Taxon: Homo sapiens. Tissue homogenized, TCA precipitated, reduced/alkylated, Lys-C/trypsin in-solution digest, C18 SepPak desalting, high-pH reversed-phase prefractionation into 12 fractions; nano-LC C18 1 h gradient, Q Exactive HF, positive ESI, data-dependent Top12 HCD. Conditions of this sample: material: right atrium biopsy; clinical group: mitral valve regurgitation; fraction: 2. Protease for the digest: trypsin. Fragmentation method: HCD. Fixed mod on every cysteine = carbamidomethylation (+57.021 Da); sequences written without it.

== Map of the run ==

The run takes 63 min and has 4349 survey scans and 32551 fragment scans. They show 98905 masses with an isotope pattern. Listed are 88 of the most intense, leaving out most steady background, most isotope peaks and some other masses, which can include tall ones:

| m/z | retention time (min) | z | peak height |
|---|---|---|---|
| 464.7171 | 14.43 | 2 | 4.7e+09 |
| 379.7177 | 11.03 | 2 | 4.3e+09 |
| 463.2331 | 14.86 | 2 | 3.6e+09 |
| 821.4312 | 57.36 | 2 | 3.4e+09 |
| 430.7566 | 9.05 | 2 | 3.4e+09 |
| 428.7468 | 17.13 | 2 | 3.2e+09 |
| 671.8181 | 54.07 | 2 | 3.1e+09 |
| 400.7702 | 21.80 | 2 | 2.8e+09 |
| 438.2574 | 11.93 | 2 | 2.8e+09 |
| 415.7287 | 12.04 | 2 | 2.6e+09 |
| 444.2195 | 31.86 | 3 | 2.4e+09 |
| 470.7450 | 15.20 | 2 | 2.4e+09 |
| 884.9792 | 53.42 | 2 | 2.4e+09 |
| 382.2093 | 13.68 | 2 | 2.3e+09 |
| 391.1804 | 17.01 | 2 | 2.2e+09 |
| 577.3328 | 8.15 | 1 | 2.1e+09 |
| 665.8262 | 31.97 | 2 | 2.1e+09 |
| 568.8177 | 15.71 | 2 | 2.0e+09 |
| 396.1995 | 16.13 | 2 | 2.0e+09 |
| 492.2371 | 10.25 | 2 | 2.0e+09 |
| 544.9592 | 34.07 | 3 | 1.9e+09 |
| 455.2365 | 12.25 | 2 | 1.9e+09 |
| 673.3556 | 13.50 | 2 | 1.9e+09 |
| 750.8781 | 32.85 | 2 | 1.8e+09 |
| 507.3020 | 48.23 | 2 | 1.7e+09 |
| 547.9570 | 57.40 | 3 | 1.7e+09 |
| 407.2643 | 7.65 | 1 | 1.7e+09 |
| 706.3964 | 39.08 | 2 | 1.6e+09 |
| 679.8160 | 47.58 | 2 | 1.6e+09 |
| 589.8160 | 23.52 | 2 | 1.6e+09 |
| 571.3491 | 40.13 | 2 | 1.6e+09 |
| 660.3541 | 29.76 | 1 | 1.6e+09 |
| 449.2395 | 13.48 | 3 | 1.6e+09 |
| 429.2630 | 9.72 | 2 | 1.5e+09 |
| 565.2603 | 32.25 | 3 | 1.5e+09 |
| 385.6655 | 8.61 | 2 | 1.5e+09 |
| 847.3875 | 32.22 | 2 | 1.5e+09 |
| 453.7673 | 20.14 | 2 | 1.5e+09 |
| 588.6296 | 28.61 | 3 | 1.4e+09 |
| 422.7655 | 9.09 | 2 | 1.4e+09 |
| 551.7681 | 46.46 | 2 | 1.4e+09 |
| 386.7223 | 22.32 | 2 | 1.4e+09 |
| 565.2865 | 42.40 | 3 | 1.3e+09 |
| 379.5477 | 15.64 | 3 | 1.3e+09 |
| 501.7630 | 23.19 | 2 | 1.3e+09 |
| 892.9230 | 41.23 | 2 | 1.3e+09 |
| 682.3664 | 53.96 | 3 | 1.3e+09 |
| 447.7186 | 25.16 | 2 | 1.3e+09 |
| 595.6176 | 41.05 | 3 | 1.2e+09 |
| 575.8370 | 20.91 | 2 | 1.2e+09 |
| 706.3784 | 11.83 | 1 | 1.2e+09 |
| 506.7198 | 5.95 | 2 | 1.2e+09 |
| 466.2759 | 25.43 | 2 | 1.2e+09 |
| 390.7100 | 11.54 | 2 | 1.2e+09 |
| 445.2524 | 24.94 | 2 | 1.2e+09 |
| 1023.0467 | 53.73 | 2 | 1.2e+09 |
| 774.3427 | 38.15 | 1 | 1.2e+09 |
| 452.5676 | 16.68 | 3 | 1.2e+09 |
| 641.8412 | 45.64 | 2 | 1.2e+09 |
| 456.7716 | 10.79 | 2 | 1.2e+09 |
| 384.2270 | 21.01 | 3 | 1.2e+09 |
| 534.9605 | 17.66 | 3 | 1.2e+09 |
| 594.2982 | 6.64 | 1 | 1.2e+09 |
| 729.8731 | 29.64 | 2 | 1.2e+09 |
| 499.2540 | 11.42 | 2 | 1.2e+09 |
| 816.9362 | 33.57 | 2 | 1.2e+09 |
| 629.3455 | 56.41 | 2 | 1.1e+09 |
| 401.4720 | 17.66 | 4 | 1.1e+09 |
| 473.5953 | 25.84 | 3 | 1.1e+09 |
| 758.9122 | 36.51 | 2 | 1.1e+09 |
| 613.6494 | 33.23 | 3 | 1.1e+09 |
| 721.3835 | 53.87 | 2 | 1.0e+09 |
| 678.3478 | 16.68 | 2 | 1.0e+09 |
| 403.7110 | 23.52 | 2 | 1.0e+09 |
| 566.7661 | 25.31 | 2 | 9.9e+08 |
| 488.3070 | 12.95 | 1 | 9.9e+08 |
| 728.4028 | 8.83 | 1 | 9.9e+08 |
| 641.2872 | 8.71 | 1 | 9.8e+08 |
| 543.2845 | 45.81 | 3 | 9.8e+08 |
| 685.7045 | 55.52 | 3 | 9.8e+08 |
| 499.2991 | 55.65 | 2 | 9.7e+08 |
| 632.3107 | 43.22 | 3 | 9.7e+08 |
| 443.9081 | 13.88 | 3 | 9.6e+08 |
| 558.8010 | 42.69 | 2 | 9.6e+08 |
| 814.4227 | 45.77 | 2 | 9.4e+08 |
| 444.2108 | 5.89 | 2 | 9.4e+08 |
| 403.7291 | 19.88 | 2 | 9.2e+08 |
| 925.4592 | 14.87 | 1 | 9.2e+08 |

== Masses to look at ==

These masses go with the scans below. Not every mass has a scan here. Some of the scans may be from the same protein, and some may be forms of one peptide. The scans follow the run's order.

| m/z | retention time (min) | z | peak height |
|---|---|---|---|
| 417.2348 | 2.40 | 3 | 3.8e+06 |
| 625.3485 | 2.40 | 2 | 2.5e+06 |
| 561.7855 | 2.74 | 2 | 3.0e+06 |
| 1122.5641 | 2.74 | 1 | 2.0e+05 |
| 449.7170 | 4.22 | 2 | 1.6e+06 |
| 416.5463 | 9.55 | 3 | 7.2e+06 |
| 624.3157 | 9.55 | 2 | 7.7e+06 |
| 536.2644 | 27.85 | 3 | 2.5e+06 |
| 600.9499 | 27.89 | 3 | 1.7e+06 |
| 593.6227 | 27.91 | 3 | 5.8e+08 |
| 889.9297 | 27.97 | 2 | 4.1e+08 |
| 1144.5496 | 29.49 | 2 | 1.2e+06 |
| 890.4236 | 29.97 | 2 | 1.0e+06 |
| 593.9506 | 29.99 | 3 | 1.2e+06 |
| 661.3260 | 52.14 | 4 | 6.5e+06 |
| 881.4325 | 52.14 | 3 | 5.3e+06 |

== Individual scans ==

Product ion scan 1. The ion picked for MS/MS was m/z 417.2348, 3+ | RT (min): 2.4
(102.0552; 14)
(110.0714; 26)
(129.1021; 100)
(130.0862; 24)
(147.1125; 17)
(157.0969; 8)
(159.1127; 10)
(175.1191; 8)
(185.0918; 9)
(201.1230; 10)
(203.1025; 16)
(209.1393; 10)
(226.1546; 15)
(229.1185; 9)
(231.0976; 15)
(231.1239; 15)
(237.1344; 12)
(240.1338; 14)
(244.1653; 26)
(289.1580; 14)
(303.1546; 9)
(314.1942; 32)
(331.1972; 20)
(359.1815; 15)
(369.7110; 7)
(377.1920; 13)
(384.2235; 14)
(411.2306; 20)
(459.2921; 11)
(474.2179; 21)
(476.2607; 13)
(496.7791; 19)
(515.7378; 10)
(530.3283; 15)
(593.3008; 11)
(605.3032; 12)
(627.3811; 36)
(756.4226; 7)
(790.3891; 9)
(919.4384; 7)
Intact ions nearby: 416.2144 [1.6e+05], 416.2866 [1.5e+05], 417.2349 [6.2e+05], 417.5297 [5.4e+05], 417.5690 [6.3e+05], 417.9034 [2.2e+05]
Marked peaks: y1 147.11; y2 244.17; y3 331.20; y4 459.29; y5 530.33; y6 627.38; y6^2+ 314.19; y7 756.42; y9^2+ 496.78; y1-18 129.10; y1-17 130.09; y2-18 226.15; y3-18^2+ 157.10; y7-18^2+ 369.71; b2-18 240.13; b3-18 377.19; b4-18 476.26; b5-18 605.30; b5-18^2+ 303.15; a1 102.06; p-18^3+ 411.23; internal SP 185.09; internal VE-28 201.12; internal HV-28 209.14; internal VE 229.12; internal HV 237.13; internal PAKS 384.22; H immonium 110.07
Candidates, best first:
1. EKHVEPAKSPK, probability 99%
From: Triadin (TRDN, Q13061)

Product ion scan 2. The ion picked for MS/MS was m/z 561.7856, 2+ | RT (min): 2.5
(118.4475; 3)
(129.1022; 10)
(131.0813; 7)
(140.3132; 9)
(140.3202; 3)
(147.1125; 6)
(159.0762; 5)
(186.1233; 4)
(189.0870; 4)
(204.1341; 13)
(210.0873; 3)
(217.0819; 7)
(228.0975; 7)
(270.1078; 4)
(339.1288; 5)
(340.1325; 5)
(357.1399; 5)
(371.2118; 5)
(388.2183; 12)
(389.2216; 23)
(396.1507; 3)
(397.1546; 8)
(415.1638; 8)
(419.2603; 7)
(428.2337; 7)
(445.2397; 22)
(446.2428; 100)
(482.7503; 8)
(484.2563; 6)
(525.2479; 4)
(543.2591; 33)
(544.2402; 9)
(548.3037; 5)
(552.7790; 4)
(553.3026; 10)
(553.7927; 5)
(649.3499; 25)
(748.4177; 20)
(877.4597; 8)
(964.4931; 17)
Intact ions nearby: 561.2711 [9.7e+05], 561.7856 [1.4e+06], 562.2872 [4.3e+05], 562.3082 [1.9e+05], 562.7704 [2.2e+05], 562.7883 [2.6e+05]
Marked peaks: y1 147.11; y4 419.26; y5 548.30; y6 649.35; y7 748.42; y8 877.46; y9 964.49; y9^2+ 482.75; b2 159.08; y1-18 129.10; b3-18 228.10; b4-18 357.14; a2 131.08; p-18^2+ 552.78
Candidates, best first:
1. GTSEVTESGKK, probability 95%
From: Triadin (TRDN, Q13061)

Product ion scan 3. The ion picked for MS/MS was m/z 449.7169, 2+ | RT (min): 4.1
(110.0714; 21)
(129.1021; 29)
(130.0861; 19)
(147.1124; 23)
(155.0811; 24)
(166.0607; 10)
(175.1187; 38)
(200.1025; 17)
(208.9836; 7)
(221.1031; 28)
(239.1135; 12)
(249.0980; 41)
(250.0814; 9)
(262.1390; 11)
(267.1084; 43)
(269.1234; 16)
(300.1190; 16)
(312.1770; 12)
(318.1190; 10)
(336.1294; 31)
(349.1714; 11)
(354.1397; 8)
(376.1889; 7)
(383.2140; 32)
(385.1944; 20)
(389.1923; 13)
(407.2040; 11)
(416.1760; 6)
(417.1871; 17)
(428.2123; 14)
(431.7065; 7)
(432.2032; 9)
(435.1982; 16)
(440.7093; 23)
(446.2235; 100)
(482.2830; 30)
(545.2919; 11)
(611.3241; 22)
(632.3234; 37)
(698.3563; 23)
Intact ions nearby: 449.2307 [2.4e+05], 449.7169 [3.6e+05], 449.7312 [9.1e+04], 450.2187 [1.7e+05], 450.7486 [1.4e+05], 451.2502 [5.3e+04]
Marked peaks: y1 147.11; y2 262.14; y3 349.17; y4 446.22; y5 545.29; y6 632.32; y7^2+ 385.19; b2 267.11; b3 354.14; y1-18 129.10; y1-17 130.09; y4-18 428.21; y7-18^2+ 376.19; b2-18 249.10; b3-18 336.13; b4-18 435.20; a2 239.11; p-18^2+ 440.71; internal PSD 300.12; H immonium 110.07
Candidates, best first:
1. EHSVPSDK, probability 99%
From: Triadin (TRDN, Q13061)

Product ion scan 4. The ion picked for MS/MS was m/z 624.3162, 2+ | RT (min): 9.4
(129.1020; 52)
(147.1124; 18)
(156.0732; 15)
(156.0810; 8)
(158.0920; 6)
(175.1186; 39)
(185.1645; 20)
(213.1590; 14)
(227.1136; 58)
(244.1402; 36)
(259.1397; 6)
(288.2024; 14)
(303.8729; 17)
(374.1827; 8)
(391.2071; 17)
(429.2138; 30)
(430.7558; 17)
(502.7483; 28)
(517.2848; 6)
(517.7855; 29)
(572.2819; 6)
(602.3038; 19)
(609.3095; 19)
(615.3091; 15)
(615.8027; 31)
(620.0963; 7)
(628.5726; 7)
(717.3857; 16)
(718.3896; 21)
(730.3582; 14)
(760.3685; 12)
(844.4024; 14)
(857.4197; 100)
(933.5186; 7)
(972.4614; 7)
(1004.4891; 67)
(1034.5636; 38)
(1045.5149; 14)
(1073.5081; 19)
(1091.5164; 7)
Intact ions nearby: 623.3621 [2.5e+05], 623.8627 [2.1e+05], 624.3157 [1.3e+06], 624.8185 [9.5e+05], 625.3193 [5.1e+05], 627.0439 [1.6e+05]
Marked peaks: y1 175.12; y6 760.37; y7 857.42; y7^2+ 429.21; y8 1004.49; y8^2+ 502.75; b2 244.14; b3 391.21; b5 602.30; b6 730.36; b7 844.40; b8 972.46; b9 1073.51; y1-17 158.09; y2-17 259.14; y9-17^2+ 572.28; b2-17 227.11; b3-17 374.18; a9 1045.51; p-18^2+ 615.31; p-17^2+ 615.80
Candidates, best first:
1. SRFPNQNQTR, probability 99%
From: Cytochrome c oxidase subunit 6B1 (COX6B1, P14854)

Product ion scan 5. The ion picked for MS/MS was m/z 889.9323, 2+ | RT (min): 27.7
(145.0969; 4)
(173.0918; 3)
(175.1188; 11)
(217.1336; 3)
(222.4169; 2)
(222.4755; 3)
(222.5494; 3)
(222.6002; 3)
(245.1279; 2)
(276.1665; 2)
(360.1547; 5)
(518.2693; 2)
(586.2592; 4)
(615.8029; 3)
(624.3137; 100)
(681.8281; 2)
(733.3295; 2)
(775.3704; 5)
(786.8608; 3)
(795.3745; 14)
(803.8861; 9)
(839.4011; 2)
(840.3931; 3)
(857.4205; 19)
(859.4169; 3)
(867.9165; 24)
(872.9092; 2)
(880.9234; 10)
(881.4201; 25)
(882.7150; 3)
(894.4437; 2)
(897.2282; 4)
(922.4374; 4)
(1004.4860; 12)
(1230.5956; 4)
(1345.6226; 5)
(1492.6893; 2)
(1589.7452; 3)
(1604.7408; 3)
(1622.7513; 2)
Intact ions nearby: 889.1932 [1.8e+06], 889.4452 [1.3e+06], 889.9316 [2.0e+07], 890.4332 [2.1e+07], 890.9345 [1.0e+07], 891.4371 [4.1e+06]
Compared with scan 4, the neutral mass is about 531.23 Da heavier. The peaks in common include scan 4's y1, y7 and y8. Moved by the same mass: scan 4's b2 to 775.37 (b7 here), b3 to 922.44 (b8 here), b9 to 1604.74 (b14 here).
Marked peaks: y1 175.12; y2 276.17; y4 518.27; y7 857.42; y8 1004.49; y10^2+ 624.31; y11^2+ 681.83; y13^2+ 803.89; y14^2+ 839.40; b2 173.09; b7 775.37; b8 922.44; b14 1604.74; y7-17 840.39; y10-17 1230.60; y10-17^2+ 615.80; y11-17 1345.62; y12-17 1492.69; y13-17 1589.75; y13-17^2+ 795.37; a2 145.10; a8 894.44; p-18^2+ 880.92; p-17^2+ 881.42; internal PF-28 217.13; internal PF 245.13; internal PFD 360.15
Candidates, best first:
1. TAPFDSRFPNQNQTR, probability 99%
From: Cytochrome c oxidase subunit 6B1 (COX6B1, P14854)

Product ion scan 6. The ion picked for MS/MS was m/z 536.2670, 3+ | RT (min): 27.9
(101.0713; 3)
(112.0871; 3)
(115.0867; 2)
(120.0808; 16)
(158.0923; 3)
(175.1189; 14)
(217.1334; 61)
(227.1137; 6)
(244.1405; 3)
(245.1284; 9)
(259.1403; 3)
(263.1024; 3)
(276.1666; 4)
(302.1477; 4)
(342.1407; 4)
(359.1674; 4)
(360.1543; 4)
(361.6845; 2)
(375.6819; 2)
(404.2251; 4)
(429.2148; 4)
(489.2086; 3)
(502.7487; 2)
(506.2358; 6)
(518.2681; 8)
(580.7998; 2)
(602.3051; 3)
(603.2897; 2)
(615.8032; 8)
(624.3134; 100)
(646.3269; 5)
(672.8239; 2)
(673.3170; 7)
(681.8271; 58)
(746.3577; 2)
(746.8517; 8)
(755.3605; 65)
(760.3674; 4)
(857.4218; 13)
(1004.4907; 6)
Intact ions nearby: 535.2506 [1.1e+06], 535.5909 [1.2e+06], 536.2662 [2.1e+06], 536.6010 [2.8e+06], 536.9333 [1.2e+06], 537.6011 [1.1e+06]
Against scan 5, this peptide measures about 172.07 Da lighter. Recurring here: that scan's y1, y2, y4, y7, y8, y10^2+ and y11^2+. Moved by the same mass: that scan's b7 to 603.29 (b5 here).
Marked peaks: y1 175.12; y2 276.17; y3 404.23; y4 518.27; y5 646.33; y6 760.37; y7 857.42; y7^2+ 429.21; y8 1004.49; y8^2+ 502.75; y9^2+ 580.80; y10^2+ 624.31; y11^2+ 681.83; y12^2+ 755.36; b2 245.13; b3 360.15; b5 603.29; b5^2+ 302.15; b6^2+ 375.68; y1-17 158.09; y2-17 259.14; y10-17^2+ 615.80; y11-18^2+ 672.82; y11-17^2+ 673.32; y12-18^2+ 746.36; y12-17^2+ 746.85; b3-18 342.14; a2 217.13; internal SR 244.14; internal FD 263.10; internal DSR 359.17; internal FDSR 506.24; Q immonium 101.07; R-17 immonium 112.09; F immonium 120.08
Candidates, best first:
1. PFDSRFPNQNQTR, probability 90%
From: Cytochrome c oxidase subunit 6B1 (COX6B1, P14854)

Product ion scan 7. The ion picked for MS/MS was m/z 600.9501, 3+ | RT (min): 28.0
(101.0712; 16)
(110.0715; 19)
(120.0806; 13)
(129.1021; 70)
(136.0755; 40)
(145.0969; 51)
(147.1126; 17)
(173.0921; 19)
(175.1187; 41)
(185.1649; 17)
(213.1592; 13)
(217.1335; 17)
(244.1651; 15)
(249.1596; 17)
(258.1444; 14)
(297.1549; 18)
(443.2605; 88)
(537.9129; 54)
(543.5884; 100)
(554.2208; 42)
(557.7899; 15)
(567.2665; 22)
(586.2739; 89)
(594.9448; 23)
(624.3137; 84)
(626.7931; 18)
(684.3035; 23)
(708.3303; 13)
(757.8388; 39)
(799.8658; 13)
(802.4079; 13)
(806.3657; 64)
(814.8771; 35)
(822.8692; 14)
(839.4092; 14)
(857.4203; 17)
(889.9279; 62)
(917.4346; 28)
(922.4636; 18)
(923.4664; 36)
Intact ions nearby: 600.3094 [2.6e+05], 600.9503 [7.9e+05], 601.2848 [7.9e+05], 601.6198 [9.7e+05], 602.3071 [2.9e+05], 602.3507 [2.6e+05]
Marked peaks: y1 175.12; y7 857.42; y10^2+ 624.31; y13^2+ 814.88; y13^3+ 543.59; y14^3+ 567.27; b2 173.09; b5 554.22; y7-18 839.41; y11-17^2+ 684.30; y12-17^2+ 757.84; y13-17^2+ 806.37; a2 145.10; p-18^3+ 594.94; Q immonium 101.07; F immonium 120.08
Candidates, best first:
1. TAPFDSRFPNQNQTR with a sodium ion in place of a proton (+21.982 Da); the site is not settled, probability 40%
From: Cytochrome c oxidase subunit 6B1 (COX6B1, P14854), if the peptide is right

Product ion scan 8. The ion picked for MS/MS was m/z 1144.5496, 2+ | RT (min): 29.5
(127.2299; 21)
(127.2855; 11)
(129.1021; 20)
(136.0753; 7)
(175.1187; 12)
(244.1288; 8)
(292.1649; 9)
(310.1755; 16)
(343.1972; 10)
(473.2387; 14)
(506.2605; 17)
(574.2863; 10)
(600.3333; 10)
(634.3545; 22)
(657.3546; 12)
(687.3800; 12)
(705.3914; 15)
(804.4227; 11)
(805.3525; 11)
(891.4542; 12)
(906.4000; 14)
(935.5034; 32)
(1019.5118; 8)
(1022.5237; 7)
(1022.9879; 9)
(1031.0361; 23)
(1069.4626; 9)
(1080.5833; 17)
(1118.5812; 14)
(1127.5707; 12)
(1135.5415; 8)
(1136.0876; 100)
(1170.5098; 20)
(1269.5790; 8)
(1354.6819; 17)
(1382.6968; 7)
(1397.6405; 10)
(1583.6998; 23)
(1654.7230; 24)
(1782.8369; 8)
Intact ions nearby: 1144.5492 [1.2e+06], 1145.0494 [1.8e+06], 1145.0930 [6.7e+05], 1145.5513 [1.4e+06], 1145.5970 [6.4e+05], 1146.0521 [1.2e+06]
Marked peaks: y2 310.18; y3 473.24; y4 574.29; y6 805.35; y7 906.40; y8 1069.46; y9 1170.51; y10 1269.58; y11 1397.64; y13 1583.70; y15 1782.84; y17^2+ 1022.99; b2 244.13; b3 343.20; b4 506.26; b5 634.35; b6 705.39; b8 891.45; b9 1019.51; b10 1118.58; b12 1382.70; y1-18 129.10; y2-18 292.16; b6-18 687.38; p-18^2+ 1135.54; Y immonium 136.08
Candidates, best first:
1. KDVYKAGEQVTYTCATYYK, probability 99%
From: Complement factor H (CFH, P08603)

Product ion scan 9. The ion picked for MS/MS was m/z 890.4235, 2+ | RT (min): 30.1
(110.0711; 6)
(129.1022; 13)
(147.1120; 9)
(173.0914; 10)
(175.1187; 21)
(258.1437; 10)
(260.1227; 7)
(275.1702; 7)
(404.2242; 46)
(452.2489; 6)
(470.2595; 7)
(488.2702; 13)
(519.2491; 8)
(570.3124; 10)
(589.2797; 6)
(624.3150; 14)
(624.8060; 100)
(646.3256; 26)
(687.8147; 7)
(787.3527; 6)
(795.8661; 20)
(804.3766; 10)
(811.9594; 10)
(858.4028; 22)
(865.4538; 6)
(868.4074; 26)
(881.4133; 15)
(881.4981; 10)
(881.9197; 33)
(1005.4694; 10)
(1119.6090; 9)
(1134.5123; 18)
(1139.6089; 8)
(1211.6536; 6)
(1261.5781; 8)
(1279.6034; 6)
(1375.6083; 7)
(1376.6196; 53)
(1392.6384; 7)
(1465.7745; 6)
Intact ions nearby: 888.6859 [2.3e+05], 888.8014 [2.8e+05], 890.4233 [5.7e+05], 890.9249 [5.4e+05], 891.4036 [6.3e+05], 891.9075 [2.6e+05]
Relative to scan 5, this peptide measures about 0.98 Da heavier. Recurring here: that scan's b2 and y1. Moved by the same mass, divided by the ion's charge: that scan's y4 to 519.25, y7 to 858.40, y8 to 1005.47, y10^2+ to 624.81, y13^2+ to 804.38.
Marked peaks: y1 175.12; y3 404.22; y4 519.25; y7 858.40; y8 1005.47; y10^2+ 624.81; y13^2+ 804.38; b2 173.09; b11 1261.58; b12 1376.62; y13-17^2+ 795.87; p-18^2+ 881.41
Candidates, best first:
1. TAPFDSRFPNQN(deam)QTR, probability 95%
From: Cytochrome c oxidase subunit 6B1 (COX6B1, P14854)

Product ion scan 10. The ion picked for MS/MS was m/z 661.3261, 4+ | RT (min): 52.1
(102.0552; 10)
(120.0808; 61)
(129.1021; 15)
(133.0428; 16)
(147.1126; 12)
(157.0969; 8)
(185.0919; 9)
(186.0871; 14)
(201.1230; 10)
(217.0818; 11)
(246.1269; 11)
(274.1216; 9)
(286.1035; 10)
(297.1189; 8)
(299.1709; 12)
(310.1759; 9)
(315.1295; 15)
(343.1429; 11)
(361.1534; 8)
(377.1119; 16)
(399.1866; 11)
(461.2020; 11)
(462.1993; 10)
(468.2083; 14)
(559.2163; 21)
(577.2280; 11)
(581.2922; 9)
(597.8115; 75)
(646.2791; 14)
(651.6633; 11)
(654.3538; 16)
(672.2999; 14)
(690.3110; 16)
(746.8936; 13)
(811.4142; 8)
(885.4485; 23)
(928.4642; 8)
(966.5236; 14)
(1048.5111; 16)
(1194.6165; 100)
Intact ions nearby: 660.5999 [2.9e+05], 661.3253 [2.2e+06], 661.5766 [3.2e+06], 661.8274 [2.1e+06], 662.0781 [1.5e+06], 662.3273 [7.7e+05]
Marked peaks: y1 147.11; y2 310.18; y8 966.52; y10 1194.62; y10^2+ 597.81; y11^2+ 654.35; y13^2+ 746.89; y14^2+ 811.41; y16^2+ 928.46; y17^3+ 651.66; b2 217.08; b3 377.11; b5 577.23; b6 690.31; y1-18 129.10; b5-18 559.22; b6-18 672.30; internal PS-28 157.10; internal PS 185.09; internal NA 186.09; internal LS 201.12; internal CL-28 246.13; internal CL 274.12; internal ENA-18 297.12; internal NAI 299.17; internal ENA 315.13; internal CLS-18 343.14; internal CLS 361.15; internal PSFE 461.20; internal FENA 462.20; internal PSFENA 646.28; E immonium 102.06; F immonium 120.08; C(cam) immonium 133.04
Candidates, best first:
1. TDCLSLPSFENAIPMGEKKDVYK, probability 99%
From: Complement factor H (CFH, P08603)

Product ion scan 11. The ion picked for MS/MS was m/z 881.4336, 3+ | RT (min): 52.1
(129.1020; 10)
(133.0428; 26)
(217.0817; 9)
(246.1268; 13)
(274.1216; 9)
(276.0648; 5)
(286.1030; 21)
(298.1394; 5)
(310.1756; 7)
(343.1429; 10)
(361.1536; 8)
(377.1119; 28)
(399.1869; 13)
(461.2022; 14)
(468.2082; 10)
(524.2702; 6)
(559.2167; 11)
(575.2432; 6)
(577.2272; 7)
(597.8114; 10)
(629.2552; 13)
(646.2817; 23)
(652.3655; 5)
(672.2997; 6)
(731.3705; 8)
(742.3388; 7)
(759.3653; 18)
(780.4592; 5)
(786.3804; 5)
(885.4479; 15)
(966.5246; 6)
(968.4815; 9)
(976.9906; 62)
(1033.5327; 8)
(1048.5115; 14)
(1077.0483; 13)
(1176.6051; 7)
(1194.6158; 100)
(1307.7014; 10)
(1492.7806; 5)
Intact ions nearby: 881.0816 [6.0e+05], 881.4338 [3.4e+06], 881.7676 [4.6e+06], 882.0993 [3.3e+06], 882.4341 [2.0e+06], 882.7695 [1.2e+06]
The same neutral mass as scan 10, in a different charge state and at about the same time. The peaks in common include scan 10's b2, b3, b5, y2, y8, y10 and y10^2+.
Marked peaks: y2 310.18; y4 524.27; y5 652.37; y6 780.46; y8 966.52; y10 1194.62; y10^2+ 597.81; y11 1307.70; y13 1492.78; y17^2+ 976.99; y18^2+ 1033.53; y19^2+ 1077.05; b2 217.08; b3 377.11; b5 577.23; y1-18 129.10; y10-18 1176.61; y17-17^2+ 968.48; b5-18 559.22; b6-18 672.30; internal CL-28 246.13; internal CL 274.12; internal DC 276.06; internal CLS-18 343.14; internal CLS 361.15; internal PSFE 461.20; internal PSFEN 575.24; internal PSFENA 646.28; C(cam) immonium 133.04
Candidates, best first:
1. TDCLSLPSFENAIPMGEKKDVYK, probability 99%
From: Complement factor H (CFH, P08603)

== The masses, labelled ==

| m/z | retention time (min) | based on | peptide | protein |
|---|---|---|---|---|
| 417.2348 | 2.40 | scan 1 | EKHVEPAKSPK | TRDN |
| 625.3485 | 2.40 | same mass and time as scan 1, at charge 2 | EKHVEPAKSPK | TRDN |
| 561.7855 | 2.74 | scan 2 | GTSEVTESGKK | TRDN |
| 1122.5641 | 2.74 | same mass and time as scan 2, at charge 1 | GTSEVTESGKK | TRDN |
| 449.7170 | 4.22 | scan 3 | EHSVPSDK | TRDN |
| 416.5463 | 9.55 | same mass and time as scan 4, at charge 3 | SRFPNQNQTR | COX6B1 |
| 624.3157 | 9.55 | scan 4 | SRFPNQNQTR | COX6B1 |
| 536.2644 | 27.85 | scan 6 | PFDSRFPNQNQTR | COX6B1 |
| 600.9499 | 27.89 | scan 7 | TAPFDSRFPNQNQTR + a sodium ion in place of a proton (+21.982 Da) (site open) (only a guess) | COX6B1, if the peptide is right |
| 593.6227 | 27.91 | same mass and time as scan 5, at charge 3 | TAPFDSRFPNQNQTR | COX6B1 |
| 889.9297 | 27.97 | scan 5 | TAPFDSRFPNQNQTR | COX6B1 |
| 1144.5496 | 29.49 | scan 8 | KDVYKAGEQVTYTCATYYK | CFH |
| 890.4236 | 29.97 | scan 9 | TAPFDSRFPNQN(deam)QTR | COX6B1 |
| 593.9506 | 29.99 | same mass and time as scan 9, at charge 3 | TAPFDSRFPNQN(deam)QTR | COX6B1 |
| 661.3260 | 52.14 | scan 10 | TDCLSLPSFENAIPMGEKKDVYK | CFH |
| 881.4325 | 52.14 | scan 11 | TDCLSLPSFENAIPMGEKKDVYK | CFH |

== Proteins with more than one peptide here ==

- Scans 1, 2 and 3: 3 peptides of Triadin (TRDN, Q13061). These scans cover residues 401-411, 413-420 and 603-613 of its 729 residues.
- Scans 4, 5, 6 and 9: 3 peptides of Cytochrome c oxidase subunit 6B1 (COX6B1, P14854). These scans cover residues 14-28 of its 86 residues. Scan 7 may belong here too.
- Scans 8, 10 and 11: 2 peptides of Complement factor H (CFH, P08603). These scans cover residues 987-1023 of its 1231 residues.